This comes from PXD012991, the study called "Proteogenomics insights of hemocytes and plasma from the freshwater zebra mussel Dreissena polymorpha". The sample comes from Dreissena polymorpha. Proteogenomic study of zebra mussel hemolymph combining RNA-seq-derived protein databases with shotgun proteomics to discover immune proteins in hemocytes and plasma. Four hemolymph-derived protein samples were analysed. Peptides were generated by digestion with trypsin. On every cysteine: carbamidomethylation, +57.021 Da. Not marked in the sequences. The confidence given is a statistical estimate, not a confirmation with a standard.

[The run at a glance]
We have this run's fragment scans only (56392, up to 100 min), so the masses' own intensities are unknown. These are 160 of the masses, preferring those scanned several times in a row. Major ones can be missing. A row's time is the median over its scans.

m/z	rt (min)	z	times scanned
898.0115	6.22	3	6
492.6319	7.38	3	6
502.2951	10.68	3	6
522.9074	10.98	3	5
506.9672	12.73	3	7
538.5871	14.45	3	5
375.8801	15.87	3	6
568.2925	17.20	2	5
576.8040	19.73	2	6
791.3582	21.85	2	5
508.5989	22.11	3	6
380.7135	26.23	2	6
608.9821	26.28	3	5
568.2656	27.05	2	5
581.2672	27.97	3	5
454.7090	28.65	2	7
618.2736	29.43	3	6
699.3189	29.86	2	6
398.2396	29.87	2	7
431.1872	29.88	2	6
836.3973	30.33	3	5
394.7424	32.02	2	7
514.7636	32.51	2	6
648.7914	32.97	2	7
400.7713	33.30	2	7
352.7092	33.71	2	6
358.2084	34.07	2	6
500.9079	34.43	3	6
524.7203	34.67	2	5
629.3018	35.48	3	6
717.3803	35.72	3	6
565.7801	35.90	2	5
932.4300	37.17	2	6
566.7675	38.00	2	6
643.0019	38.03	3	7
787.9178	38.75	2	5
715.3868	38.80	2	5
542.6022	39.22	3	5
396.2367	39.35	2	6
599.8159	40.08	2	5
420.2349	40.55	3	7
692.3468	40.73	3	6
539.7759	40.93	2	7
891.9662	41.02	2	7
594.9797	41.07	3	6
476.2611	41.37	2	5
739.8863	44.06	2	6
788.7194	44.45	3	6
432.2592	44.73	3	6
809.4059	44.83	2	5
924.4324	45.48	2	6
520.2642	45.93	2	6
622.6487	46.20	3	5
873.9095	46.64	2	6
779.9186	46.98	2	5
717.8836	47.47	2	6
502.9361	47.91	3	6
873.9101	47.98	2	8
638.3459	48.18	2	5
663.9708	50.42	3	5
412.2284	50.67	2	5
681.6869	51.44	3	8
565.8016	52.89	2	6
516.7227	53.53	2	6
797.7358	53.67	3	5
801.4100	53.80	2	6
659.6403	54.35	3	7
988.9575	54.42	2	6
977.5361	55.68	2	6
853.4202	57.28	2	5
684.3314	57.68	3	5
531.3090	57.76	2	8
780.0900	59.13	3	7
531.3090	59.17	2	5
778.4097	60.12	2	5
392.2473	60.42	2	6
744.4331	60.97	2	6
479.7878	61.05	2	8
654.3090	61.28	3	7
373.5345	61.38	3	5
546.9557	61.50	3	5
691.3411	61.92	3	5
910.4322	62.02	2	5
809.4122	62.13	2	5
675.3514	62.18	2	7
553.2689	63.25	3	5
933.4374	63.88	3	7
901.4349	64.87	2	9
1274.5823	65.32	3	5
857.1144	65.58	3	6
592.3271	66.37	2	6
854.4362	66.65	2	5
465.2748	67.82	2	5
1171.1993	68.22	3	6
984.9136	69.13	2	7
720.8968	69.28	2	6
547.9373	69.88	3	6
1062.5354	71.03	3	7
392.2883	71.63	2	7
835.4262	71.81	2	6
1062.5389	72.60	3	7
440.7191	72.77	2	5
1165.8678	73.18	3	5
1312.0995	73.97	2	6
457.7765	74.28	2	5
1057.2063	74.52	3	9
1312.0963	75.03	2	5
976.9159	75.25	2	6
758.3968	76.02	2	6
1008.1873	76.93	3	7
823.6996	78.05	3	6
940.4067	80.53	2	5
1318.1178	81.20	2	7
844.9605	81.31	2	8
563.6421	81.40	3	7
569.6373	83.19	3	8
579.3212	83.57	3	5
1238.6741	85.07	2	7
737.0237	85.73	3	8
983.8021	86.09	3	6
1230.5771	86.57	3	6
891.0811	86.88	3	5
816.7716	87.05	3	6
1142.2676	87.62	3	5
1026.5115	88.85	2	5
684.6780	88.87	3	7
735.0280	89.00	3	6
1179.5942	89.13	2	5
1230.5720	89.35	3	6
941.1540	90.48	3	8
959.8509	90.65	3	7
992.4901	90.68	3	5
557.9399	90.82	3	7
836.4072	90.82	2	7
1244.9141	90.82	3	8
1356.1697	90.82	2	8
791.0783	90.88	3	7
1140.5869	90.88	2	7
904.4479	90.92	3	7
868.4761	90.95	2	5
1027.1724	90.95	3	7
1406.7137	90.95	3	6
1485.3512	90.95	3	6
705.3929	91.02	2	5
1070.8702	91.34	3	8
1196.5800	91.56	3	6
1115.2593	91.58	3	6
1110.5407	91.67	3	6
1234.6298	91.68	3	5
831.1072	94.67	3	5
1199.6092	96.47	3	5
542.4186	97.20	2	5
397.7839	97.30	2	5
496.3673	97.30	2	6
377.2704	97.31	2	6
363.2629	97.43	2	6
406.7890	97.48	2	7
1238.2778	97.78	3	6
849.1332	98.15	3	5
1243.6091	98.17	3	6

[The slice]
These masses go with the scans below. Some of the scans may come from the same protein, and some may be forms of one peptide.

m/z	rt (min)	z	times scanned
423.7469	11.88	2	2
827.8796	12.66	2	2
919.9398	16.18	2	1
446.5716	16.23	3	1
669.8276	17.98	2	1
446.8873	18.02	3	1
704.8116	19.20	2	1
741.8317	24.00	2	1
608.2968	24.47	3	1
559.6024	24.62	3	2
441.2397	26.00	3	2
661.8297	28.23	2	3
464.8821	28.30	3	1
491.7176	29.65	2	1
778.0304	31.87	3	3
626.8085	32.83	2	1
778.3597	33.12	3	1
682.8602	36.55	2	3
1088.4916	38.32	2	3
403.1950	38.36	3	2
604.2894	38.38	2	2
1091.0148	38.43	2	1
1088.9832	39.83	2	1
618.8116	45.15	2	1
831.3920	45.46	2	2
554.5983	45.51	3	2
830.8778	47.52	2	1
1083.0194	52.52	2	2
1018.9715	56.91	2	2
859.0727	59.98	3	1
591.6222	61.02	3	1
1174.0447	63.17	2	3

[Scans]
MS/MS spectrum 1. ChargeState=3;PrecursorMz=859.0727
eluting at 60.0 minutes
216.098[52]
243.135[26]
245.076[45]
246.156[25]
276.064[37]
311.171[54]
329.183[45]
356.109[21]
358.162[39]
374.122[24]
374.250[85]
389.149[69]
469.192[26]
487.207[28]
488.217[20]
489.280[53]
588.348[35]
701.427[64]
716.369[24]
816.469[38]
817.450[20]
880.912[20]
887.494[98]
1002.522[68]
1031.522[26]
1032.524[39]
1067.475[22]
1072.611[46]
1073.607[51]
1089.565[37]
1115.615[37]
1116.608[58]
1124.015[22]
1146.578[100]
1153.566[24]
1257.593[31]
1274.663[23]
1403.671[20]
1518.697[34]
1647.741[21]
Call: ISQLEDELEDEQGSN(deam)ADLVDKAR (prob. 99%)
Fragment annotation:
| m/z | ion |
|---|---|
| 246.156 | y(2) +AR |
| 374.250 | y(3) +K |
| 489.280 | y(4) +D |
| 588.348 | y(5) +V |
| 701.427 | y(6) +L |
| 816.469 | y(7) +D |
| 887.494 | y(8) +A |
| 1002.522 | y(9) +N(deam) |
| 1089.565 | y(10) +S |
| 1146.578 | y(11) +G |
| 1403.671 | y(13) +EQ |
| 1518.697 | y(14) +D |
| 1647.741 | y(15) +E |
| 880.912 | y(16)²⁺ +L |
| 1067.475 | y(19)²⁺ +EDE |
| 1124.015 | y(20)²⁺ +L |
| 329.183 | b(3) +ISQ |
| 1257.593 | y(12)-NH3 |
| 311.171 | b(3)-H2O |
| 216.098 | internal SQ |
| 243.135 | internal LE |
| 245.076 | internal ED |
| 356.109 | internal EDE-H2O |
| 358.162 | internal LED |
| 374.122 | internal EDE |
| 487.207 | internal LEDE |

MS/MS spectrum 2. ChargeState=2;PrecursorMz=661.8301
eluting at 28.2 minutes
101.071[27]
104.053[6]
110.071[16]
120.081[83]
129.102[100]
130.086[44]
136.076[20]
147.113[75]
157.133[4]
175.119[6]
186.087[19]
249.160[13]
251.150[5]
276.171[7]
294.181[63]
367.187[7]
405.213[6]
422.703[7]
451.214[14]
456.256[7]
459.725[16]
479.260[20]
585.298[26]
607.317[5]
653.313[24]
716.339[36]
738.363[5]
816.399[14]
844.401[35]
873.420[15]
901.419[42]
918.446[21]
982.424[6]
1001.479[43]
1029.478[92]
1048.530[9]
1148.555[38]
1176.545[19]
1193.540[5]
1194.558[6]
Call: LARDEMQGQFK (prob. 99%)
Fragment annotation:
| m/z | ion |
|---|---|
| 147.113 | y(1) +K |
| 294.181 | y(2) +F |
| 479.260 | y(4) +GQ |
| 607.317 | y(5) +Q |
| 738.363 | y(6) +M |
| 982.424 | y(8) +DE |
| 456.256 | b(4) |
| 585.298 | b(5) +E |
| 716.339 | b(6) +M |
| 844.401 | b(7) +Q |
| 422.703 | b(7)²⁺ |
| 901.419 | b(8) +G |
| 451.214 | b(8)²⁺ |
| 1029.478 | b(9) +Q |
| 1176.545 | b(10) +F |
| 129.102 | y(1)-H2O |
| 130.086 | y(1)-NH3 |
| 276.171 | y(2)-H2O |
| 405.213 | y(3)-NH3 |
| 157.133 | a(2) |
| 816.399 | a(7) |
| 873.420 | a(8) |
| 1001.479 | a(9) |
| 1148.555 | a(10) |
| 653.313 | parent-NH3²⁺ |
| 186.087 | internal QG |
| 101.071 | immonium Q |
| 104.053 | immonium M |
| 120.081 | immonium F |

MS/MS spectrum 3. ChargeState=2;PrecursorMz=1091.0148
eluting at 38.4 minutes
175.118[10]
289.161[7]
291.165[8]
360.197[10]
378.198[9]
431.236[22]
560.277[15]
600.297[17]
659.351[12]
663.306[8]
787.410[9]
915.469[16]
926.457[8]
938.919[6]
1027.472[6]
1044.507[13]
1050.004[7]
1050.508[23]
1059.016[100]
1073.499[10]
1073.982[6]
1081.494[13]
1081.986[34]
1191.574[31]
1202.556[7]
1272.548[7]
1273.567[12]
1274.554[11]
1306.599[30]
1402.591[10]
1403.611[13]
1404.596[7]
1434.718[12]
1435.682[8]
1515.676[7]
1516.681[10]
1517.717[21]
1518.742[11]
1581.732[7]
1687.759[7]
Call: KLENDM(ox)KDFEQQVEAANR (prob. 99%)
Fragment annotation:
| m/z | ion |
|---|---|
| 175.118 | y(1) +R |
| 289.161 | y(2) +N |
| 360.197 | y(3) +A |
| 431.236 | y(4) +A |
| 560.277 | y(5) +E |
| 659.351 | y(6) +V |
| 787.410 | y(7) +Q |
| 915.469 | y(8) +Q |
| 1044.507 | y(9) +E |
| 1191.574 | y(10) +F |
| 1306.599 | y(11) +D |
| 1434.718 | y(12) +K |
| 1581.732 | y(13) +M(ox) |
| 600.297 | b(5) |
| 1027.472 | y(9)-NH3 |
| 926.457 | b(8)-CH4SO |
| 1059.016 | parent-CH4SO²⁺ |

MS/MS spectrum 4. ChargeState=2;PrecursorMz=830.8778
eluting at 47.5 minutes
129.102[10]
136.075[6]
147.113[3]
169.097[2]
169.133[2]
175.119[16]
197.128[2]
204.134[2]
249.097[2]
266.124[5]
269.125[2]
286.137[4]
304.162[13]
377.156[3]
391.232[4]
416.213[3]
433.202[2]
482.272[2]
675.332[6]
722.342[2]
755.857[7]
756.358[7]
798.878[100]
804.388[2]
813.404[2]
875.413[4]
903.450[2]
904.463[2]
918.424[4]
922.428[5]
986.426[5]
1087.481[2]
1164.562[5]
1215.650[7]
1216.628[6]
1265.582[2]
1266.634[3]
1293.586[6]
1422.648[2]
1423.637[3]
Call: (pyro)-QLREM(ox)EAELEEER (prob. 99%)
Fragment annotation:
| m/z | ion |
|---|---|
| 175.119 | y(1) +R |
| 304.162 | y(2) +E |
| 433.202 | y(3) +E |
| 675.332 | y(5) +LE |
| 875.413 | y(7) +AE |
| 986.426 | b(8) |
| 922.428 | b(8)-CH4SO |
| 1164.562 | b(10)-CH4SO |
| 1422.648 | b(12)-CH4SO |
| 197.128 | a(2) |
| 798.878 | parent-CH4SO²⁺ |

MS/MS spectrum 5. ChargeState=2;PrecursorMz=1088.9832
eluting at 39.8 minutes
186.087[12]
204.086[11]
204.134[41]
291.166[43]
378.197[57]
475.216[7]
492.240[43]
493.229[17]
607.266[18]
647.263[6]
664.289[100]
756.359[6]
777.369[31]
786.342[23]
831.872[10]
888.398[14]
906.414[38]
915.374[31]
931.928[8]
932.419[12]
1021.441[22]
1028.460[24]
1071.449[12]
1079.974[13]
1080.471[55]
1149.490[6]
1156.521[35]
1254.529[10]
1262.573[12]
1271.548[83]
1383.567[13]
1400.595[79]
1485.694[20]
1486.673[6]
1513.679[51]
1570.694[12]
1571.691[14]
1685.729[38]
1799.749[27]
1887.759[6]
Call: NAEAERDELQDEIGN(deam)NSSGK (prob. 60%); else NAEAERDELQDEIGNN(deam)SSGK (prob. 35%)
Localization is not certain.
Fragment annotation, taking the likeliest candidate:
| m/z | ion |
|---|---|
| 204.134 | y(2) +GK |
| 291.166 | y(3) +S |
| 378.197 | y(4) +S |
| 492.240 | y(5) +N |
| 607.266 | y(6) +N(deam) |
| 664.289 | y(7) +G |
| 777.369 | y(8) +I |
| 906.414 | y(9) +E |
| 1021.441 | y(10) +D |
| 1149.490 | y(11) +Q |
| 1262.573 | y(12) +L |
| 831.872 | y(15)²⁺ +RDE |
| 931.928 | y(17)²⁺ +AE |
| 186.087 | b(2) +NA |
| 786.342 | b(7) |
| 915.374 | b(8) +E |
| 1028.460 | b(9) +L |
| 1156.521 | b(10) +Q |
| 1271.548 | b(11) +D |
| 1400.595 | b(12) +E |
| 1513.679 | b(13) +I |
| 1570.694 | b(14) +G |
| 1685.729 | b(15) +N(deam) |
| 1799.749 | b(16) +N |
| 475.216 | y(5)-NH3 |
| 647.263 | y(7)-NH3 |
| 888.398 | y(9)-H2O |
| 1254.529 | b(11)-NH3 |
| 1383.567 | b(12)-NH3 |
| 1079.974 | parent-H2O²⁺ |
| 1080.471 | parent-NH3²⁺ |
| 1571.691 | b(14) 13C |

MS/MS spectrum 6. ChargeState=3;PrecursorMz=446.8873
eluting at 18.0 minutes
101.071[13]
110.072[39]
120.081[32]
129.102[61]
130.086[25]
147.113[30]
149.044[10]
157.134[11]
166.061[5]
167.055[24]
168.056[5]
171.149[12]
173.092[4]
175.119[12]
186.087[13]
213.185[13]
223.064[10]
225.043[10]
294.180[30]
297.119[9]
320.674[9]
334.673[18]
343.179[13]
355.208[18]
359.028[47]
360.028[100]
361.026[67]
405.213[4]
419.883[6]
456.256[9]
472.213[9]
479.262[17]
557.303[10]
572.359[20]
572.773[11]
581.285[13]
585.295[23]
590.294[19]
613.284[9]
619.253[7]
Compared with scan 2, the neutral mass is about 15.99 Da heavier. Shared peaks include scan 2's b(4), b(5), y(1), y(2) and y(4).
Call: LARDEM(ox)QGQFK (prob. 99%)
Fragment annotation:
| m/z | ion |
|---|---|
| 147.113 | y(1) +K |
| 294.180 | y(2) +F |
| 479.262 | y(4) +GQ |
| 613.284 | y(10)²⁺ |
| 456.256 | b(4) |
| 585.295 | b(5) +E |
| 129.102 | y(1)-H2O |
| 130.086 | y(1)-NH3 |
| 405.213 | y(3)-NH3 |
| 590.294 | y(5)-NH3 |
| 581.285 | y(10)-CH4SO²⁺ |
| 157.134 | a(2) |
| 557.303 | a(5) |
| 472.213 | internal ARDE |
| 101.071 | immonium Q |
| 120.081 | immonium F |

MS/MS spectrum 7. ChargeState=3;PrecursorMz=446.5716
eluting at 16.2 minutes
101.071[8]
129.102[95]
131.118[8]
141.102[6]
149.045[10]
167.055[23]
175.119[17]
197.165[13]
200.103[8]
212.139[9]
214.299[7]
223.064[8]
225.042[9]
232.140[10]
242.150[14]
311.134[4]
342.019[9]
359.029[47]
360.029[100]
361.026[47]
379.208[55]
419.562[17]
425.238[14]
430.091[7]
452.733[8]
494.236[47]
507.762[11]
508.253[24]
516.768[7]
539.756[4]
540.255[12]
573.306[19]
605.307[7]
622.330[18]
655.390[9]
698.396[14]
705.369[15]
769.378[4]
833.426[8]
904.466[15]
Call: KLQAQM(ox)KDFGR (prob. 99%)
Fragment annotation:
| m/z | ion |
|---|---|
| 175.119 | y(1) +R |
| 232.140 | y(2) +G |
| 379.208 | y(3) +F |
| 494.236 | y(4) +D |
| 622.330 | y(5) +K |
| 605.307 | y(10)²⁺ |
| 705.369 | y(6)-CH4SO |
| 833.426 | y(7)-CH4SO |
| 904.466 | y(8)-CH4SO |
| 539.756 | y(9)-H2O²⁺ |
| 540.255 | y(9)-NH3²⁺ |
| 573.306 | y(10)-CH4SO²⁺ |
| 212.139 | b(4)-H2O²⁺ |
| 425.238 | parent-CH4SO³⁺ |
| 101.071 | immonium Q |

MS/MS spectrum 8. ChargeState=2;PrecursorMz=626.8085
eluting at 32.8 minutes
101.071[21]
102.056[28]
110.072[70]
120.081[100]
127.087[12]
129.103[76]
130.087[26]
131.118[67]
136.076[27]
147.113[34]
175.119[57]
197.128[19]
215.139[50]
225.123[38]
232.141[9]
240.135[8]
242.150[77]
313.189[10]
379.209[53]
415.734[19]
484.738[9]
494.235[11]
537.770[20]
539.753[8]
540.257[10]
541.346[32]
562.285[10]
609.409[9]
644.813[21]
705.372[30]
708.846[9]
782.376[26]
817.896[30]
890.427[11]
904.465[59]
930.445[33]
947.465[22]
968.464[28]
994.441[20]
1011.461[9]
Compared with scan 7, the neutral mass is about 85.09 Da lighter. The peaks in common include that scan's y(1), y(2), y(3) and y(4).
Call: LQAQM(ox)K(carb)DFGR (prob. 75%); else other (prob. 25%)
Fragment annotation:
| m/z | ion |
|---|---|
| 175.119 | y(1) +R |
| 232.141 | y(2) +G |
| 379.209 | y(3) +F |
| 494.235 | y(4) +D |
| 1011.461 | y(8) |
| 242.150 | b(2) +LQ |
| 313.189 | b(3) +A |
| 539.753 | b(9)²⁺ |
| 947.465 | y(8)-CH4SO |
| 994.441 | y(8)-NH3 |
| 225.123 | b(2)-NH3 |
| 101.071 | immonium Q |
| 120.081 | immonium F |
| 540.257 | b(9)²⁺ 13C |

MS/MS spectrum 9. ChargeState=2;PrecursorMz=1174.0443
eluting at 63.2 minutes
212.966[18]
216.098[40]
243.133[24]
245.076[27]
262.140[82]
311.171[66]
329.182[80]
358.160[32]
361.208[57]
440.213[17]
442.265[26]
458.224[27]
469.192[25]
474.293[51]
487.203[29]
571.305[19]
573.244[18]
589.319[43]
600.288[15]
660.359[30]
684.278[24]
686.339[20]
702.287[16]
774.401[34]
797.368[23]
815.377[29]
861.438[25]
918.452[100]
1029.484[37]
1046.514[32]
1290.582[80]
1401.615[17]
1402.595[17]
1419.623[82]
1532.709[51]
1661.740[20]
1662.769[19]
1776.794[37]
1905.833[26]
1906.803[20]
Compared with scan 1, the neutral mass is about 228.12 Da lighter. Shared peaks include that scan's b(3). Moved by the same mass: scan 1's y(9) to 774.401 (y(7) here), y(10) to 861.438 (y(8) here), y(11) to 918.452 (y(9) here), y(14) to 1290.582 (y(12) here), y(15) to 1419.623 (y(13) here).
Call: ISQLEDELEDEQGSNADLVDK (prob. 99%)
Fragment annotation:
| m/z | ion |
|---|---|
| 262.140 | y(2) +DK |
| 361.208 | y(3) +V |
| 474.293 | y(4) +L |
| 589.319 | y(5) +D |
| 660.359 | y(6) +A |
| 774.401 | y(7) +N |
| 861.438 | y(8) +S |
| 918.452 | y(9) +G |
| 1046.514 | y(10) +Q |
| 1290.582 | y(12) +DE |
| 1419.623 | y(13) +E |
| 1532.709 | y(14) +L |
| 1661.740 | y(15) +E |
| 1776.794 | y(16) +D |
| 1905.833 | y(17) +E |
| 329.182 | b(3) +ISQ |
| 442.265 | b(4) +L |
| 571.305 | b(5) +E |
| 686.339 | b(6) +D |
| 815.377 | b(7) +E |
| 1029.484 | y(10)-NH3 |
| 1401.615 | y(13)-H2O |
| 1402.595 | y(13)-NH3 |
| 311.171 | b(3)-H2O |
| 797.368 | b(7)-H2O |
| 216.098 | internal SQ |
| 243.133 | internal LE |
| 245.076 | internal ED |
| 358.160 | internal LED |
| 458.224 | internal SQLE |
| 487.203 | internal LEDE |

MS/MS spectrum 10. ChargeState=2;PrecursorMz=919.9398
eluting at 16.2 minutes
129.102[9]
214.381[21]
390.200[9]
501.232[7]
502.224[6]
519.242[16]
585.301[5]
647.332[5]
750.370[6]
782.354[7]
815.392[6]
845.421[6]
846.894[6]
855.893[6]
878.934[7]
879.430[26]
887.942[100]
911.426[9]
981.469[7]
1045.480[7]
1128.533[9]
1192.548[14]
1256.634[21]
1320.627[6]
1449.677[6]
Call: LARDEM(ox)QGQFKENEK (prob. 99%)
Fragment annotation:
| m/z | ion |
|---|---|
| 390.200 | y(3) +NEK |
| 519.242 | y(4) +E |
| 647.332 | y(5) +K |
| 585.301 | b(5) |
| 1045.480 | b(9) |
| 1192.548 | b(10) +F |
| 1320.627 | b(11) +K |
| 1449.677 | b(12) +E |
| 782.354 | b(13)²⁺ +N |
| 846.894 | b(14)²⁺ +E |
| 129.102 | y(1)-H2O |
| 501.232 | y(4)-H2O |
| 502.224 | y(4)-NH3 |
| 1256.634 | b(11)-CH4SO |
| 887.942 | parent-CH4SO²⁺ |
| 911.426 | parent-NH3²⁺ |

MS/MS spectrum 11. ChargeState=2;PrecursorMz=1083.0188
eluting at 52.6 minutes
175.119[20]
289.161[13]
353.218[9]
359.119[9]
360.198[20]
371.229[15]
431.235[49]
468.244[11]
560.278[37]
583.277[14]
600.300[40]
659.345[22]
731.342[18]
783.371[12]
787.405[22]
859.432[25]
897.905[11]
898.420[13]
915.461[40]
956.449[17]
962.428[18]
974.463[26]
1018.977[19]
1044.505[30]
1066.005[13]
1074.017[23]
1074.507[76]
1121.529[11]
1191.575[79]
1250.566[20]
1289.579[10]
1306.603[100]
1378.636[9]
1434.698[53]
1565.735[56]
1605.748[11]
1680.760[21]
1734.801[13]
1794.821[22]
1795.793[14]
Relative to scan 3, this peptide measures about 15.99 Da lighter. Recurring here: scan 3's y(5), y(6), y(7), y(8), y(9), y(10), y(11) and y(12). Moved by the same mass: scan 3's y(13) to 1565.735.
Call: KLENDMKDFEQQVEAANR (prob. 99%)
Fragment annotation:
| m/z | ion |
|---|---|
| 175.119 | y(1) +R |
| 289.161 | y(2) +N |
| 360.198 | y(3) +A |
| 431.235 | y(4) +A |
| 560.278 | y(5) +E |
| 659.345 | y(6) +V |
| 787.405 | y(7) +Q |
| 915.461 | y(8) +Q |
| 1044.505 | y(9) +E |
| 1191.575 | y(10) +F |
| 1306.603 | y(11) +D |
| 1434.698 | y(12) +K |
| 1565.735 | y(13) +M |
| 783.371 | y(13)²⁺ |
| 1680.760 | y(14) +D |
| 1794.821 | y(15) +N |
| 897.905 | y(15)²⁺ |
| 962.428 | y(16)²⁺ +E |
| 1018.977 | y(17)²⁺ +L |
| 371.229 | b(3) +KLE |
| 600.300 | b(5) +ND |
| 731.342 | b(6) +M |
| 859.432 | b(7) +K |
| 974.463 | b(8) +D |
| 1121.529 | b(9) +F |
| 1250.566 | b(10) +E |
| 1378.636 | b(11) +Q |
| 1605.748 | b(13) +QV |
| 1734.801 | b(14) +E |
| 1289.579 | y(11)-NH3 |
| 353.218 | b(3)-H2O |
| 468.244 | b(4)-NH3 |
| 583.277 | b(5)-NH3 |
| 956.449 | b(8)-H2O |
| 1074.017 | parent-H2O²⁺ |
| 1074.507 | parent-NH3²⁺ |
| 359.119 | internal END |

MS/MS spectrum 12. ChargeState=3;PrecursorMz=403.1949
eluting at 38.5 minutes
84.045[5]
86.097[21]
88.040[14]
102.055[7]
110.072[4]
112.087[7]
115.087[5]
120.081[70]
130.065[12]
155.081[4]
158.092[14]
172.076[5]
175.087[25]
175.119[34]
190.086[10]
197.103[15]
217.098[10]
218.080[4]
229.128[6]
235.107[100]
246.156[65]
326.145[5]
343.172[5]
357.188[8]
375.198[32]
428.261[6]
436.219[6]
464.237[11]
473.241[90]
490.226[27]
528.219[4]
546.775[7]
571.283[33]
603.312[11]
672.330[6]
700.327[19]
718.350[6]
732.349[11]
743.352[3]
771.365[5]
Call: DFGRELDEAR (prob. 99%)
Fragment annotation:
| m/z | ion |
|---|---|
| 175.119 | y(1) +R |
| 246.156 | y(2) +A |
| 375.198 | y(3) +E |
| 490.226 | y(4) +D |
| 603.312 | y(5) +L |
| 732.349 | y(6) +E |
| 473.241 | y(8)²⁺ +GR |
| 546.775 | y(9)²⁺ +F |
| 718.350 | b(6) |
| 158.092 | y(1)-NH3 |
| 229.128 | y(2)-NH3 |
| 357.188 | y(3)-H2O |
| 436.219 | y(7)-NH3²⁺ |
| 464.237 | y(8)-H2O²⁺ |
| 88.040 | a(1) |
| 235.107 | a(2) |
| 343.172 | internal GRE |
| 84.045 | immonium E-H2O |
| 86.097 | immonium L/I |
| 102.055 | immonium E |
| 112.087 | immonium R-NH3 |
| 120.081 | immonium F |

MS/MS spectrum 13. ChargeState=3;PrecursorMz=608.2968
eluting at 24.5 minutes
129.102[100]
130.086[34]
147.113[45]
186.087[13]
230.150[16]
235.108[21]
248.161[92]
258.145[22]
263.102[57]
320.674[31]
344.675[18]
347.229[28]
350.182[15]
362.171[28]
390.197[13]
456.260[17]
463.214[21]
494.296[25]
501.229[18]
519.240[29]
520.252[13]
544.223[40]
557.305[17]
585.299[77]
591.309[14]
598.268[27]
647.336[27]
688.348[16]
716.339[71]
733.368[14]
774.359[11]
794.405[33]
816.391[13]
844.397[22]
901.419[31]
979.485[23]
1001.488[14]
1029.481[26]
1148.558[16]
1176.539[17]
Relative to scan 10, this peptide measures about 16.00 Da lighter. The peaks in common include that scan's b(5), y(3), y(4) and y(5). Shifted by that mass, divided by the ion's charge: that scan's b(9) to 1029.481, b(10) to 1176.539, b(13)²⁺ to 774.359.
Call: LARDEMQGQFKENEK (prob. 99%)
Fragment annotation:
| m/z | ion |
|---|---|
| 147.113 | y(1) +K |
| 390.197 | y(3) +NE |
| 519.240 | y(4) +E |
| 647.336 | y(5) +K |
| 794.405 | y(6) +F |
| 979.485 | y(8) +GQ |
| 456.260 | b(4) |
| 585.299 | b(5) +E |
| 716.339 | b(6) +M |
| 844.397 | b(7) +Q |
| 901.419 | b(8) +G |
| 1029.481 | b(9) +Q |
| 1176.539 | b(10) +F |
| 774.359 | b(13)²⁺ +KEN |
| 129.102 | y(1)-H2O |
| 130.086 | y(1)-NH3 |
| 258.145 | y(2)-H2O |
| 501.229 | y(4)-H2O |
| 557.305 | a(5) |
| 688.348 | a(6) |
| 1001.488 | a(9) |
| 1148.558 | a(10) |
| 186.087 | internal QG |

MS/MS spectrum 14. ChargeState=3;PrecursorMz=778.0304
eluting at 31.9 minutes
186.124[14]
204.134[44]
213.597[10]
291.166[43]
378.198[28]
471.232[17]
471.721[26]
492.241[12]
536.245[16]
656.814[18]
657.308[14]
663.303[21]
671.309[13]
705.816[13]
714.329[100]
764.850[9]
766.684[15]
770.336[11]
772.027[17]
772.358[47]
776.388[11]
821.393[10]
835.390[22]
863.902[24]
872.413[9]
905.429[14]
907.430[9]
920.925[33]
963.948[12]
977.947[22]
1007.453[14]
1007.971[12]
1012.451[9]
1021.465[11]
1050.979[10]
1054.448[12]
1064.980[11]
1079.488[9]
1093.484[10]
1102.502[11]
Call: RNAEAERDELQDEIGNNSSGK (prob. 99%)
Fragment annotation:
| m/z | ion |
|---|---|
| 204.134 | y(2) +GK |
| 291.166 | y(3) +S |
| 378.198 | y(4) +S |
| 492.241 | y(5) +N |
| 663.303 | y(7) +GN |
| 776.388 | y(8) +I |
| 905.429 | y(9) +E |
| 471.232 | b(4) |
| 671.309 | b(6) +AE |
| 471.721 | b(8)²⁺ +RD |
| 536.245 | b(9)²⁺ +E |
| 656.814 | b(11)²⁺ +LQ |
| 714.329 | b(12)²⁺ +D |
| 835.390 | b(14)²⁺ +EI |
| 863.902 | b(15)²⁺ +G |
| 920.925 | b(16)²⁺ +N |
| 977.947 | b(17)²⁺ +N |
| 1021.465 | b(18)²⁺ +S |
| 1064.980 | b(19)²⁺ +S |
| 1093.484 | b(20)²⁺ +G |
| 186.124 | y(2)-H2O |
| 1079.488 | y(20)-H2O²⁺ |
| 1054.448 | b(9)-NH3 |
| 705.816 | b(12)-NH3²⁺ |
| 770.336 | b(13)-NH3²⁺ |
| 1012.451 | b(18)-H2O²⁺ |
| 772.027 | parent-H2O³⁺ |
| 772.358 | parent-NH3³⁺ |

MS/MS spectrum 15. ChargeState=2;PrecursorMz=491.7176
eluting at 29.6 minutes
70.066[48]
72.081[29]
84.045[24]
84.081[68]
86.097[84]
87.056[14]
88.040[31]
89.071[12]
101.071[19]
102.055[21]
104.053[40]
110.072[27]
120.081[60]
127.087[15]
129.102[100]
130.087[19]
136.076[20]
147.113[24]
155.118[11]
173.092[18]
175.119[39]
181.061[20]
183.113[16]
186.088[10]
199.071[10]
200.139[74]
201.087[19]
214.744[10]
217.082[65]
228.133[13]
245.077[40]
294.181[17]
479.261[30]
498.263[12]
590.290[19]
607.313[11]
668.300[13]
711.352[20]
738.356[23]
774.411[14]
Relative to scan 2, the neutral mass is about 340.23 Da lighter. Shared peaks include that scan's y(1), y(2), y(4), y(5) and y(6). Moved by the same mass: that scan's b(5) to 245.077 (b(2) here).
Call: DEMQGQFK (prob. 90%)
Fragment annotation:
| m/z | ion |
|---|---|
| 147.113 | y(1) +K |
| 294.181 | y(2) +F |
| 479.261 | y(4) +GQ |
| 607.313 | y(5) +Q |
| 738.356 | y(6) +M |
| 245.077 | b(2) +DE |
| 129.102 | y(1)-H2O |
| 130.087 | y(1)-NH3 |
| 590.290 | y(5)-NH3 |
| 88.040 | a(1) |
| 217.082 | a(2) |
| 84.045 | immonium E-H2O |
| 84.081 | immonium K-NH3 |
| 101.071 | immonium Q |
| 102.055 | immonium E |
| 104.053 | immonium M |
| 120.081 | immonium F |

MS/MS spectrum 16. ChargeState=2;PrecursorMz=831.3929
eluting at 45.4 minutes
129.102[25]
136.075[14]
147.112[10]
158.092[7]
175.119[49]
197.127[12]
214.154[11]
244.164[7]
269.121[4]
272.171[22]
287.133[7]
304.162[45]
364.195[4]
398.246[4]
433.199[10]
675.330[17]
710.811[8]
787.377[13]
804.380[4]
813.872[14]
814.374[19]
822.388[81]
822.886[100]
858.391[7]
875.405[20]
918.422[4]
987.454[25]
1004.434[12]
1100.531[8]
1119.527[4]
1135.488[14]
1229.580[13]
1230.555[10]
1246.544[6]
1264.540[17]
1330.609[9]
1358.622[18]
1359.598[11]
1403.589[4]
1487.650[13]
Relative to scan 4, this peptide measures about 1.03 Da heavier. Recurring here: that scan's y(1), y(2), y(3), y(5) and y(7). Shifted by that mass: that scan's b(8) to 987.454.
Call: QLREMEAELEEER (prob. 99%)
Fragment annotation:
| m/z | ion |
|---|---|
| 175.119 | y(1) +R |
| 304.162 | y(2) +E |
| 433.199 | y(3) +E |
| 675.330 | y(5) +LE |
| 804.380 | y(6) +E |
| 875.405 | y(7) +A |
| 1004.434 | y(8) +E |
| 1135.488 | y(9) +M |
| 1264.540 | y(10) +E |
| 710.811 | y(11)²⁺ +R |
| 398.246 | b(3) +QLR |
| 787.377 | b(6) +EME |
| 987.454 | b(8) +AE |
| 1100.531 | b(9) +L |
| 1229.580 | b(10) +E |
| 1358.622 | b(11) +E |
| 1487.650 | b(12) +E |
| 158.092 | y(1)-NH3 |
| 287.133 | y(2)-NH3 |
| 858.391 | y(7)-NH3 |
| 1246.544 | y(10)-H2O |
| 1403.589 | y(11)-NH3 |
| 214.154 | a(2) |
| 822.388 | parent-H2O²⁺ |
| 822.886 | parent-NH3²⁺ |

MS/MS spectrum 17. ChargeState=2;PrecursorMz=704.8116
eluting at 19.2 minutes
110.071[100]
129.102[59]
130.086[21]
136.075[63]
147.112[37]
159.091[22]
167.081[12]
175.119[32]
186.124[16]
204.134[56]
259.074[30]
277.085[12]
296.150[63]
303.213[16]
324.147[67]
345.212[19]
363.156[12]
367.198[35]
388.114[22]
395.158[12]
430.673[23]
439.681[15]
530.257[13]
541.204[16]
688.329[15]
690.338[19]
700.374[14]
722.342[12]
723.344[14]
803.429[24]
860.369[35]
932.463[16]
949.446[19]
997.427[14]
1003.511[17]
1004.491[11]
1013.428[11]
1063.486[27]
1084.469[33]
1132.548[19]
Call: EM(ox)EAELEEERK (prob. 90%)
Fragment annotation:
| m/z | ion |
|---|---|
| 147.112 | y(1) +K |
| 303.213 | y(2) +R |
| 690.338 | y(5) +EEE |
| 803.429 | y(6) +L |
| 932.463 | y(7) +E |
| 1003.511 | y(8) +A |
| 1132.548 | y(9) +E |
| 277.085 | b(2) +EM(ox) |
| 129.102 | y(1)-H2O |
| 130.086 | y(1)-NH3 |
| 259.074 | b(2)-H2O |
| 388.114 | b(3)-H2O |
Another precursor seems to contribute: HWSHGDGTYYGK/2 at m/z 704.31, with y(2) 204.134, b(2) 324.147, y(3) 367.198, y(4) 530.257, y(6) 688.329, y(10) 1084.469

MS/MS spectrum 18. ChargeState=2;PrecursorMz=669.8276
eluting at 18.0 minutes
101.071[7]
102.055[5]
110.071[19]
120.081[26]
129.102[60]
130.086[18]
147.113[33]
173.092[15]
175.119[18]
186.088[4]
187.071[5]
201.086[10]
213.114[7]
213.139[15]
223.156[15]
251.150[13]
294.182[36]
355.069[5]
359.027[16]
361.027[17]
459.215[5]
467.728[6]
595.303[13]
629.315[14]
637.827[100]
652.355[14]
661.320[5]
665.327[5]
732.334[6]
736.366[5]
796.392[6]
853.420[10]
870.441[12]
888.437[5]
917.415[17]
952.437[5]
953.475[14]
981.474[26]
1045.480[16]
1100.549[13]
Against scan 2, the neutral mass is about 15.99 Da heavier. The peaks in common include that scan's y(1) and y(2). Shifted by that mass, divided by the ion's charge: scan 2's b(6) to 732.334, b(8) to 917.415, b(8)²⁺ to 459.215, b(9) to 1045.480.
Call: LARDEM(ox)QGQFK (prob. 90%)
Fragment annotation:
| m/z | ion |
|---|---|
| 147.113 | y(1) +K |
| 294.182 | y(2) +F |
| 732.334 | b(6) |
| 917.415 | b(8) +QG |
| 459.215 | b(8)²⁺ |
| 1045.480 | b(9) +Q |
| 129.102 | y(1)-H2O |
| 130.086 | y(1)-NH3 |
| 796.392 | b(7)-CH4SO |
| 853.420 | b(8)-CH4SO |
| 981.474 | b(9)-CH4SO |
| 637.827 | parent-CH4SO²⁺ |
| 661.320 | parent-NH3²⁺ |
| 101.071 | immonium Q |
| 102.055 | immonium E |
| 120.081 | immonium F |

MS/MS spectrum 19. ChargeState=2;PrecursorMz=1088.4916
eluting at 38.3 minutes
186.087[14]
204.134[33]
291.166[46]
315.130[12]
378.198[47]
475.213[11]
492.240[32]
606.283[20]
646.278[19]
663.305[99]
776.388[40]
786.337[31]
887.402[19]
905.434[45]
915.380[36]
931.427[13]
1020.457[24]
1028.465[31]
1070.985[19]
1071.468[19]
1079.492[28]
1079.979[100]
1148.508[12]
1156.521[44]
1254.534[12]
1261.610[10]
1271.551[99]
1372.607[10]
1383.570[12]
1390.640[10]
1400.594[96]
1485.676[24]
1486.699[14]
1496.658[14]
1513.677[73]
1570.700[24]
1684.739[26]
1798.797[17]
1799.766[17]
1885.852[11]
Relative to scan 14, the neutral mass is about 156.10 Da lighter. The peaks in common include that scan's y(2), y(3), y(4), y(5), y(7), y(8) and y(9). Moved by the same mass: that scan's b(4) to 315.130 (b(3) here).
Call: NAEAERDELQDEIGNNSSGK (prob. 99%)
Fragment annotation:
| m/z | ion |
|---|---|
| 204.134 | y(2) +GK |
| 291.166 | y(3) +S |
| 378.198 | y(4) +S |
| 492.240 | y(5) +N |
| 606.283 | y(6) +N |
| 663.305 | y(7) +G |
| 776.388 | y(8) +I |
| 905.434 | y(9) +E |
| 1020.457 | y(10) +D |
| 1148.508 | y(11) +Q |
| 1261.610 | y(12) +L |
| 1390.640 | y(13) +E |
| 931.427 | y(17)²⁺ |
| 186.087 | b(2) +NA |
| 315.130 | b(3) +E |
| 786.337 | b(7) |
| 915.380 | b(8) +E |
| 1028.465 | b(9) +L |
| 1156.521 | b(10) +Q |
| 1271.551 | b(11) +D |
| 1400.594 | b(12) +E |
| 1513.677 | b(13) +I |
| 1570.700 | b(14) +G |
| 1684.739 | b(15) +N |
| 1798.797 | b(16) +N |
| 475.213 | y(5)-NH3 |
| 646.278 | y(7)-NH3 |
| 887.402 | y(16)-NH3²⁺ |
| 1254.534 | b(11)-NH3 |
| 1383.570 | b(12)-NH3 |
| 1496.658 | b(13)-NH3 |
| 1485.676 | a(13) |
| 1079.492 | parent-H2O²⁺ |
| 1079.979 | parent-NH3²⁺ |

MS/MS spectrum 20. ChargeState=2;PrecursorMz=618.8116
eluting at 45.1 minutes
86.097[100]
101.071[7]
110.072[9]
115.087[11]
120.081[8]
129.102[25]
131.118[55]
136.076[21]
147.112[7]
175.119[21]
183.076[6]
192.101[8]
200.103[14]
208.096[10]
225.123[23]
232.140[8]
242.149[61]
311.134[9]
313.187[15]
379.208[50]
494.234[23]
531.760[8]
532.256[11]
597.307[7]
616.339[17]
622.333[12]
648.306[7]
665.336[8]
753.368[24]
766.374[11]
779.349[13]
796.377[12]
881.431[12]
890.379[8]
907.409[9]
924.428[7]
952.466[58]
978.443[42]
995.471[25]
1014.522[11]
Relative to scan 7, this peptide measures about 101.08 Da lighter. The peaks in common include scan 7's y(1), y(2), y(3) and y(4).
Call: LQAQMK(carb)DFGR (prob. 90%)
Fragment annotation:
| m/z | ion |
|---|---|
| 175.119 | y(1) +R |
| 232.140 | y(2) +G |
| 379.208 | y(3) +F |
| 494.234 | y(4) +D |
| 665.336 | y(5) +K(carb) |
| 796.377 | y(6) +M |
| 924.428 | y(7) +Q |
| 995.471 | y(8) +A |
| 242.149 | b(2) +LQ |
| 313.187 | b(3) +A |
| 531.760 | b(9)²⁺ |
| 648.306 | y(5)-NH3 |
| 779.349 | y(6)-NH3 |
| 907.409 | y(7)-NH3 |
| 978.443 | y(8)-NH3 |
| 225.123 | b(2)-NH3 |
| 200.103 | internal QA |
| 86.097 | immonium L/I |
| 101.071 | immonium Q |
| 120.081 | immonium F |

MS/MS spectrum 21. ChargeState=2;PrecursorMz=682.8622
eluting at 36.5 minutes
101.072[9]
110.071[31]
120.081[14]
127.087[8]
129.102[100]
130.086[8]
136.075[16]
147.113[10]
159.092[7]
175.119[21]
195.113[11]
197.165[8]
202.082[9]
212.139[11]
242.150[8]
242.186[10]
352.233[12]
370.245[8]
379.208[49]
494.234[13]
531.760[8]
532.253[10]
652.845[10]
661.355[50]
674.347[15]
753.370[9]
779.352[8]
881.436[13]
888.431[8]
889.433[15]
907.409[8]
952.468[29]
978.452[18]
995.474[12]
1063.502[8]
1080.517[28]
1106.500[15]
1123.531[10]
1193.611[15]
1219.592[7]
Call: unassigned

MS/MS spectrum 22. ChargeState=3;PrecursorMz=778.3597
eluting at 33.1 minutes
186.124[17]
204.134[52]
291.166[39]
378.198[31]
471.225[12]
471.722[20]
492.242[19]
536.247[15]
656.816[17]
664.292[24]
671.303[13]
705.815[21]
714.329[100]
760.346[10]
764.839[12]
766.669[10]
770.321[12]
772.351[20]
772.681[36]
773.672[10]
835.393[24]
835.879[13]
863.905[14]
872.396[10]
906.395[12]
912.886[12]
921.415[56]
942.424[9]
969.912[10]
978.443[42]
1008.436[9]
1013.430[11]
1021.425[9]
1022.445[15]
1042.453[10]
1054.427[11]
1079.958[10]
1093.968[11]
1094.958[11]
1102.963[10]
Against scan 14, the neutral mass is about 0.99 Da heavier. The peaks in common include scan 14's b(11)²⁺, b(12)²⁺, b(14)²⁺, b(15)²⁺, y(2), y(3), y(4) and y(5). Shifted by that mass, divided by the ion's charge: scan 14's b(16)²⁺ to 921.415, b(17)²⁺ to 978.443, b(20)²⁺ to 1093.968, y(7) to 664.292.
Call: RNAEAERDELQDEIGN(deam)NSSGK (prob. 95%)
Fragment annotation:
| m/z | ion |
|---|---|
| 204.134 | y(2) +GK |
| 291.166 | y(3) +S |
| 378.198 | y(4) +S |
| 492.242 | y(5) +N |
| 664.292 | y(7) +GN(deam) |
| 471.225 | b(4) |
| 671.303 | b(6) +AE |
| 942.424 | b(8) +RD |
| 471.722 | b(8)²⁺ |
| 536.247 | b(9)²⁺ +E |
| 656.816 | b(11)²⁺ +LQ |
| 714.329 | b(12)²⁺ +D |
| 835.393 | b(14)²⁺ +EI |
| 863.905 | b(15)²⁺ +G |
| 921.415 | b(16)²⁺ +N(deam) |
| 978.443 | b(17)²⁺ +N |
| 1093.968 | b(20)²⁺ +SSG |
| 186.124 | y(2)-H2O |
| 760.346 | y(8)-NH3 |
| 705.815 | b(12)-NH3²⁺ |
| 969.912 | b(17)-NH3²⁺ |
| 1013.430 | b(18)-NH3²⁺ |
| 772.351 | parent-H2O³⁺ |
| 772.681 | parent-NH3³⁺ |

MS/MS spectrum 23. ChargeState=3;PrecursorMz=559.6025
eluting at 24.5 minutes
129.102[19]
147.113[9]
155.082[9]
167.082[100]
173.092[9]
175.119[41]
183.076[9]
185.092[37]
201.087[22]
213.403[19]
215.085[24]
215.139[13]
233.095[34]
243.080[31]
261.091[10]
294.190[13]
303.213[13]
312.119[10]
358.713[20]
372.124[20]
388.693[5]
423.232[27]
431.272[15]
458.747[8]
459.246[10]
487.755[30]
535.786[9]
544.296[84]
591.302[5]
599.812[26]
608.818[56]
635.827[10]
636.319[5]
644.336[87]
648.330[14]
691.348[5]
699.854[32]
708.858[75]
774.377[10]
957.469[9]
Call: EMEAELEEERKQR (prob. 99%)
Fragment annotation:
| m/z | ion |
|---|---|
| 175.119 | y(1) +R |
| 431.272 | y(3) +KQ |
| 294.190 | y(4)²⁺ +R |
| 358.713 | y(5)²⁺ +E |
| 423.232 | y(6)²⁺ +E |
| 487.755 | y(7)²⁺ +E |
| 544.296 | y(8)²⁺ +L |
| 608.818 | y(9)²⁺ +E |
| 644.336 | y(10)²⁺ +A |
| 708.858 | y(11)²⁺ +E |
| 774.377 | y(12)²⁺ +M |
| 261.091 | b(2) +EM |
| 957.469 | y(7)-NH3 |
| 535.786 | y(8)-NH3²⁺ |
| 599.812 | y(9)-H2O²⁺ |
| 635.827 | y(10)-NH3²⁺ |
| 699.854 | y(11)-H2O²⁺ |
| 243.080 | b(2)-H2O |
| 372.124 | b(3)-H2O |
| 233.095 | a(2) |
| 173.092 | internal EA-CO |
| 183.076 | internal EA-H2O |
| 201.087 | internal EA |

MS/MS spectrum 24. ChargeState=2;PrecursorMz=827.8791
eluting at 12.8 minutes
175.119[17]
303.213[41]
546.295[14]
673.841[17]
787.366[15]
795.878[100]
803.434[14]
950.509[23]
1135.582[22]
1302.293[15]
Call: DEM(ox)QGQFKENEKR (prob. 99%)
Fragment annotation:
| m/z | ion |
|---|---|
| 175.119 | y(1) +R |
| 303.213 | y(2) +K |
| 546.295 | y(4) +NE |
| 803.434 | y(6) +KE |
| 950.509 | y(7) +F |
| 1135.582 | y(9) +GQ |
| 795.878 | parent-CH4SO²⁺ |

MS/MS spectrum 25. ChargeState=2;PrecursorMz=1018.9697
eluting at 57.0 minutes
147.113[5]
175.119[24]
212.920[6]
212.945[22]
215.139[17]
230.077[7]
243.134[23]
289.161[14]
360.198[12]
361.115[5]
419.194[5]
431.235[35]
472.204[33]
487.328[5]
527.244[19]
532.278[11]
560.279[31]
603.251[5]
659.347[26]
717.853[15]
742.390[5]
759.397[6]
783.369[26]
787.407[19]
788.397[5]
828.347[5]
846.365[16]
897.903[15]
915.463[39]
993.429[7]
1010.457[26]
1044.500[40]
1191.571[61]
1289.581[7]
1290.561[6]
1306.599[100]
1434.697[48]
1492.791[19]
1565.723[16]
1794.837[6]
Against scan 11, this peptide measures about 128.10 Da lighter. Recurring here: that scan's y(8), y(9), y(10), y(11), y(12), y(13), y(13)²⁺ and y(15)²⁺. Shifted by that mass: that scan's b(3) to 243.134 (b(2) here), b(5) to 472.204 (b(4) here), b(6) to 603.251 (b(5) here), b(8) to 846.365 (b(7) here), b(9) to 993.429 (b(8) here).
Call: LENDMKDFEQQVEAANR (prob. 99%)
Fragment annotation:
| m/z | ion |
|---|---|
| 175.119 | y(1) +R |
| 289.161 | y(2) +N |
| 360.198 | y(3) +A |
| 431.235 | y(4) +A |
| 560.279 | y(5) +E |
| 659.347 | y(6) +V |
| 787.407 | y(7) +Q |
| 915.463 | y(8) +Q |
| 1044.500 | y(9) +E |
| 1191.571 | y(10) +F |
| 1306.599 | y(11) +D |
| 1434.697 | y(12) +K |
| 717.853 | y(12)²⁺ |
| 1565.723 | y(13) +M |
| 783.369 | y(13)²⁺ |
| 897.903 | y(15)²⁺ +ND |
| 243.134 | b(2) +LE |
| 472.204 | b(4) +ND |
| 603.251 | b(5) +M |
| 846.365 | b(7) +KD |
| 993.429 | b(8) +F |
| 1289.581 | y(11)-NH3 |
| 828.347 | b(7)-H2O |
| 215.139 | a(2) |
| 1010.457 | parent-NH3²⁺ |
| 230.077 | internal ND |
| 361.115 | internal NDM |

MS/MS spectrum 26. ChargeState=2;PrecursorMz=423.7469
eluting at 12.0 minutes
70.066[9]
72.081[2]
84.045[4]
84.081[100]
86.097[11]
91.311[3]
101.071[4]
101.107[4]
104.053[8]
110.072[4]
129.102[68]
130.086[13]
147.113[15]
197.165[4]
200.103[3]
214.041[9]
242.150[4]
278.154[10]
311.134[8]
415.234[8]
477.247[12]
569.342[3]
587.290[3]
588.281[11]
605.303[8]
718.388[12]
Call: KLQAQMK (prob. 99%)
Fragment annotation:
| m/z | ion |
|---|---|
| 147.113 | y(1) +K |
| 278.154 | y(2) +M |
| 477.247 | y(4) +AQ |
| 605.303 | y(5) +Q |
| 718.388 | y(6) +L |
| 569.342 | b(5) |
| 129.102 | y(1)-H2O |
| 130.086 | y(1)-NH3 |
| 588.281 | y(5)-NH3 |
| 101.107 | a(1) |
| 415.234 | parent-NH3²⁺ |
| 84.045 | immonium Q-NH3 |
| 84.081 | immonium K-NH3 |
| 86.097 | immonium L/I |
| 101.071 | immonium Q |
| 104.053 | immonium M |

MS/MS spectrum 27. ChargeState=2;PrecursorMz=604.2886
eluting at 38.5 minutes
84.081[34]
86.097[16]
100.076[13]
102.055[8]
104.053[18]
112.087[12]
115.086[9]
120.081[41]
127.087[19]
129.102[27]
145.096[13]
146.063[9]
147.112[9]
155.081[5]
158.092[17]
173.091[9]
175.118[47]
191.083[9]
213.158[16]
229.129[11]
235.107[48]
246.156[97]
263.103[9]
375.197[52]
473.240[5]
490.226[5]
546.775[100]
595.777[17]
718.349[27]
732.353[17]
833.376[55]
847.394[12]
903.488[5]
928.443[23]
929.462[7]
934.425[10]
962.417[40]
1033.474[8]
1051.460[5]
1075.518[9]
The same neutral mass as scan 12, in a different charge state and at about the same time. Recurring here: that scan's b(6), y(1), y(2), y(3), y(4), y(6), y(8)²⁺ and y(9)²⁺.
Call: DFGRELDEAR (prob. 99%)
Fragment annotation:
| m/z | ion |
|---|---|
| 175.118 | y(1) +R |
| 246.156 | y(2) +A |
| 375.197 | y(3) +E |
| 490.226 | y(4) +D |
| 732.353 | y(6) +EL |
| 473.240 | y(8)²⁺ +GR |
| 546.775 | y(9)²⁺ +F |
| 263.103 | b(2) +DF |
| 718.349 | b(6) |
| 833.376 | b(7) +D |
| 962.417 | b(8) +E |
| 158.092 | y(1)-NH3 |
| 229.129 | y(2)-NH3 |
| 928.443 | y(8)-NH3 |
| 1075.518 | y(9)-NH3 |
| 235.107 | a(2) |
| 934.425 | a(8) |
| 595.777 | parent-NH3²⁺ |
| 86.097 | immonium L/I |
| 102.055 | immonium E |
| 112.087 | immonium R-NH3 |
| 120.081 | immonium F |

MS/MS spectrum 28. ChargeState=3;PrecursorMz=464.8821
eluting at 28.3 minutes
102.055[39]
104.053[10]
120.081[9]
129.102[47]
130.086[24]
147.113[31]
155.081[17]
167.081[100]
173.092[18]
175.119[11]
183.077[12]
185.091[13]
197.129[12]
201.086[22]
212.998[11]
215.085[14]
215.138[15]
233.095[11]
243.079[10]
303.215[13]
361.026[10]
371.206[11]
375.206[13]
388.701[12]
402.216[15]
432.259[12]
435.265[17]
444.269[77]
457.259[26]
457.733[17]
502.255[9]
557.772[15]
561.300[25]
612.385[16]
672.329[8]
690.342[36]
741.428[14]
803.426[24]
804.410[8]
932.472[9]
Relative to scan 17, the neutral mass is about 15.98 Da lighter. Recurring here: that scan's y(1), y(2), y(5), y(6) and y(7).
Call: EMEAELEEERK (prob. 99%)
Fragment annotation:
| m/z | ion |
|---|---|
| 147.113 | y(1) +K |
| 303.215 | y(2) +R |
| 432.259 | y(3) +E |
| 561.300 | y(4) +E |
| 690.342 | y(5) +E |
| 803.426 | y(6) +L |
| 402.216 | y(6)²⁺ |
| 932.472 | y(7) +E |
| 502.255 | y(8)²⁺ +A |
| 129.102 | y(1)-H2O |
| 130.086 | y(1)-NH3 |
| 672.329 | y(5)-H2O |
| 457.733 | y(7)-H2O²⁺ |
| 557.772 | y(9)-H2O²⁺ |
| 243.079 | b(2)-H2O |
| 102.055 | a(1) |
| 233.095 | a(2) |
| 104.053 | immonium M |

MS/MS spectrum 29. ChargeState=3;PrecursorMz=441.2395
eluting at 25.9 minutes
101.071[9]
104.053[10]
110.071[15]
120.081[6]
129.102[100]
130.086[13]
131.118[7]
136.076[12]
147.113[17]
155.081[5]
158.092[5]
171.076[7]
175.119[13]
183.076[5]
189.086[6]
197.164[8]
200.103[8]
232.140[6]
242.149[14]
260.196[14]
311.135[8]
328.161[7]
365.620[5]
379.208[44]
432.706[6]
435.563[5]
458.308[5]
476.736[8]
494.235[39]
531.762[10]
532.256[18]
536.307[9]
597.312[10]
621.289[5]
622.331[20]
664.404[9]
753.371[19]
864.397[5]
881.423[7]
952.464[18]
Against scan 7, this peptide measures about 16.00 Da lighter. The peaks in common include scan 7's y(1), y(2), y(3), y(4) and y(5). Shifted by that mass, divided by the ion's charge: that scan's y(10)²⁺ to 597.312.
Call: KLQAQMKDFGR (prob. 99%)
Fragment annotation:
| m/z | ion |
|---|---|
| 175.119 | y(1) +R |
| 232.140 | y(2) +G |
| 379.208 | y(3) +F |
| 494.235 | y(4) +D |
| 622.331 | y(5) +K |
| 753.371 | y(6) +M |
| 881.423 | y(7) +Q |
| 952.464 | y(8) +A |
| 476.736 | y(8)²⁺ |
| 597.312 | y(10)²⁺ +LQ |
| 158.092 | y(1)-NH3 |
| 864.397 | y(7)-NH3 |
| 432.706 | y(7)-NH3²⁺ |
| 531.762 | y(9)-H2O²⁺ |
| 532.256 | y(9)-NH3²⁺ |
| 435.563 | parent-NH3³⁺ |
| 200.103 | internal QA |
| 242.149 | internal LQ |
| 328.161 | internal QAQ |
| 101.071 | immonium Q |
| 104.053 | immonium M |
| 120.081 | immonium F |

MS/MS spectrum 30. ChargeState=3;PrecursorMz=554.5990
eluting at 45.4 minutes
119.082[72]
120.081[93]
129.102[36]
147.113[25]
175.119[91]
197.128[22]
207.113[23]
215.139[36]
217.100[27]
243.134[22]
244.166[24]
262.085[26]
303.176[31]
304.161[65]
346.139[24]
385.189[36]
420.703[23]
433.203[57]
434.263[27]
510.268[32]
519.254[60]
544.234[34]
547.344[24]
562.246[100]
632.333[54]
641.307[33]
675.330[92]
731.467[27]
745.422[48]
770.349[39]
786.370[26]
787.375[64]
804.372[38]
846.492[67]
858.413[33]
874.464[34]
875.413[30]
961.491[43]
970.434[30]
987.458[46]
Same neutral mass as scan 16, in a different charge state and at about the same time. Recurring here: that scan's b(6), b(8), y(1), y(2), y(3), y(5), y(6) and y(7).
Call: QLREMEAELEEER (prob. 99%)
Fragment annotation:
| m/z | ion |
|---|---|
| 175.119 | y(1) +R |
| 304.161 | y(2) +E |
| 433.203 | y(3) +E |
| 562.246 | y(4) +E |
| 675.330 | y(5) +L |
| 804.372 | y(6) +E |
| 875.413 | y(7) +A |
| 787.375 | b(6) |
| 858.413 | b(7) +A |
| 987.458 | b(8) +E |
| 544.234 | y(4)-H2O |
| 510.268 | b(4)-NH3 |
| 641.307 | b(5)-NH3 |
| 770.349 | b(6)-NH3 |
| 385.189 | b(6)-H2O²⁺ |
| 420.703 | b(7)-H2O²⁺ |
| 970.434 | b(8)-NH3 |
| 215.139 | internal EL-CO |
| 243.134 | internal EL |
Another precursor seems to contribute: TCDALLTSVK/2 at m/z 554.29, with y(1) 147.113, b(2) 262.085, y(4) 434.263, y(5) 547.344, y(7) 731.467, y(8) 846.492

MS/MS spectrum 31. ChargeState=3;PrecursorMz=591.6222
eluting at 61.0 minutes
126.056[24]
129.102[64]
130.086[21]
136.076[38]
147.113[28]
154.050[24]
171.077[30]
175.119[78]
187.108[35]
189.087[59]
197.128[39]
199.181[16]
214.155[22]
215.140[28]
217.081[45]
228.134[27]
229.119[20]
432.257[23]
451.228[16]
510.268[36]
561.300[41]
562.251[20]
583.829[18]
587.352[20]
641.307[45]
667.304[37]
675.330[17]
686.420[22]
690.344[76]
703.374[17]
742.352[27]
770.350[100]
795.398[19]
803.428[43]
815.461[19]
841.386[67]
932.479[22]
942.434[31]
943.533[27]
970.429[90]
Against scan 28, the neutral mass is about 380.22 Da heavier. Recurring here: scan 28's y(1), y(3), y(4), y(5), y(6) and y(7).
Call: (pyro)-QLREMEAELEEERK (prob. 99%)
Fragment annotation:
| m/z | ion |
|---|---|
| 147.113 | y(1) +K |
| 432.257 | y(3) +ER |
| 561.300 | y(4) +E |
| 690.344 | y(5) +E |
| 803.428 | y(6) +L |
| 932.479 | y(7) +E |
| 510.268 | b(4) |
| 641.307 | b(5) +M |
| 770.350 | b(6) +E |
| 841.386 | b(7) +A |
| 970.429 | b(8) +E |
| 129.102 | y(1)-H2O |
| 130.086 | y(1)-NH3 |
| 197.128 | a(2) |
| 742.352 | a(6) |
| 942.434 | a(8) |

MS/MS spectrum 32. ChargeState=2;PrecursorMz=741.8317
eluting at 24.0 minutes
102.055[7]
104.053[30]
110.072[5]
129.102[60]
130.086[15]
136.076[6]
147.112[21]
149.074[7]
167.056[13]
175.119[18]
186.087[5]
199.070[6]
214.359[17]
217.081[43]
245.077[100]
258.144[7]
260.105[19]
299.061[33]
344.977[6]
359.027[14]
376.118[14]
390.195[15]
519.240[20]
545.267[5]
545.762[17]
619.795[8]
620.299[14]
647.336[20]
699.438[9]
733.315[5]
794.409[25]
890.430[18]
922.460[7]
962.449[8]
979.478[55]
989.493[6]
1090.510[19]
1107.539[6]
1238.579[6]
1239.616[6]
Relative to scan 13, this peptide measures about 340.22 Da lighter. The peaks in common include scan 13's y(1), y(3), y(4), y(5), y(6) and y(8). Shifted by that mass: scan 13's b(5) to 245.077 (b(2) here), b(6) to 376.118 (b(3) here).
Call: DEMQGQFKENEK (prob. 99%)
Fragment annotation:
| m/z | ion |
|---|---|
| 147.112 | y(1) +K |
| 390.195 | y(3) +NE |
| 519.240 | y(4) +E |
| 647.336 | y(5) +K |
| 794.409 | y(6) +F |
| 922.460 | y(7) +Q |
| 979.478 | y(8) +G |
| 1107.539 | y(9) +Q |
| 1238.579 | y(10) +M |
| 619.795 | y(10)²⁺ |
| 245.077 | b(2) +DE |
| 376.118 | b(3) +M |
| 129.102 | y(1)-H2O |
| 130.086 | y(1)-NH3 |
| 258.144 | y(2)-H2O |
| 962.449 | y(8)-NH3 |
| 1090.510 | y(9)-NH3 |
| 545.267 | y(9)-H2O²⁺ |
| 545.762 | y(9)-NH3²⁺ |
| 217.081 | a(2) |
| 733.315 | parent-NH3²⁺ |
| 186.087 | internal QG |
| 260.105 | internal MQ |
| 102.055 | immonium E |
| 104.053 | immonium M |

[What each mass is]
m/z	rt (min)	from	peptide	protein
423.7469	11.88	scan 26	KLQAQMK	Myosin motor domain-containing protein (A0A9D4RDQ0)
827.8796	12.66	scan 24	DEM(ox)QGQFKENEKR	Myosin motor domain-containing protein (A0A9D4RDQ0)
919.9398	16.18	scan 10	LARDEM(ox)QGQFKENEK	Myosin motor domain-containing protein (A0A9D4RDQ0)
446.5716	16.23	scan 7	KLQAQM(ox)KDFGR	Myosin motor domain-containing protein (A0A9D4RDQ0)
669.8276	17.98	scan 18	LARDEM(ox)QGQFK	Myosin motor domain-containing protein (A0A9D4RDQ0)
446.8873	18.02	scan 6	LARDEM(ox)QGQFK	Myosin motor domain-containing protein (A0A9D4RDQ0)
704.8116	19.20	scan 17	EM(ox)EAELEEERK	Myosin motor domain-containing protein (A0A9D4RDQ0)
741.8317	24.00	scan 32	DEMQGQFKENEK	Myosin motor domain-containing protein (A0A9D4RDQ0)
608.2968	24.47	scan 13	LARDEMQGQFKENEK	Myosin motor domain-containing protein (A0A9D4RDQ0)
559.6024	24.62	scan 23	EMEAELEEERKQR	Myosin motor domain-containing protein (A0A9D4RDQ0)
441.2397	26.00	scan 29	KLQAQMKDFGR	Myosin motor domain-containing protein (A0A9D4RDQ0)
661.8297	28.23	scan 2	LARDEMQGQFK	Myosin motor domain-containing protein (A0A9D4RDQ0)
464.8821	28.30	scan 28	EMEAELEEERK	Myosin motor domain-containing protein (A0A9D4RDQ0)
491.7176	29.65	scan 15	DEMQGQFK	Myosin motor domain-containing protein (A0A9D4RDQ0)
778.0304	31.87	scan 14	RNAEAERDELQDEIGNNSSGK	Myosin motor domain-containing protein (A0A9D4RDQ0)
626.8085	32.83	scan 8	LQAQM(ox)K(carb)DFGR (uncertain)	Myosin motor domain-containing protein (A0A9D4RDQ0), if the peptide is right
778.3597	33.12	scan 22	RNAEAERDELQDEIGN(deam)NSSGK	Myosin motor domain-containing protein (A0A9D4RDQ0)
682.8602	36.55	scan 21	unassigned	-
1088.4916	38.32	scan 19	NAEAERDELQDEIGNNSSGK	Myosin motor domain-containing protein (A0A9D4RDQ0)
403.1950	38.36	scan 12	DFGRELDEAR	Myosin motor domain-containing protein (A0A9D4RDQ0)
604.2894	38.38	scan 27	DFGRELDEAR	Myosin motor domain-containing protein (A0A9D4RDQ0)
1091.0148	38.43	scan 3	KLENDM(ox)KDFEQQVEAANR	Myosin motor domain-containing protein (A0A9D4RDQ0)
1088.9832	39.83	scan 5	NAEAERDELQDEIGN(deam)NSSGK (site uncertain)	Myosin motor domain-containing protein (A0A9D4RDQ0)
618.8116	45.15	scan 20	LQAQMK(carb)DFGR	Myosin motor domain-containing protein (A0A9D4RDQ0)
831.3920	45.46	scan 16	QLREMEAELEEER	Myosin motor domain-containing protein (A0A9D4RDQ0)
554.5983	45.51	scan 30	QLREMEAELEEER	Myosin motor domain-containing protein (A0A9D4RDQ0)
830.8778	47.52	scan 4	(pyro)-QLREM(ox)EAELEEER	Myosin motor domain-containing protein (A0A9D4RDQ0)
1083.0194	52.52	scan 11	KLENDMKDFEQQVEAANR	Myosin motor domain-containing protein (A0A9D4RDQ0)
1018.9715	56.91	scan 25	LENDMKDFEQQVEAANR	Myosin motor domain-containing protein (A0A9D4RDQ0)
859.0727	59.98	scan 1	ISQLEDELEDEQGSN(deam)ADLVDKAR	Myosin motor domain-containing protein (A0A9D4RDQ0)
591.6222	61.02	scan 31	(pyro)-QLREMEAELEEERK	Myosin motor domain-containing protein (A0A9D4RDQ0)
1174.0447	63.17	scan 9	ISQLEDELEDEQGSNADLVDK	Myosin motor domain-containing protein (A0A9D4RDQ0)

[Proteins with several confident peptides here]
- Scans 1, 2, 3, 4, 5, 6, 7, 9, 10, 11, 12, 13, 14, 15, 16, 17, 18, 19, 20, 22, 23, 24, 25, 26, 27, 28, 29, 30, 31 and 32: 19 peptides of Myosin motor domain-containing protein (DPMN_026642, A0A9D4RDQ0). These scans cover residues 1490-1505, 1514-1531, 1542-1574, 1597-1617 and 1631-1653 of its 1856 residues. Scan 8 may belong here too.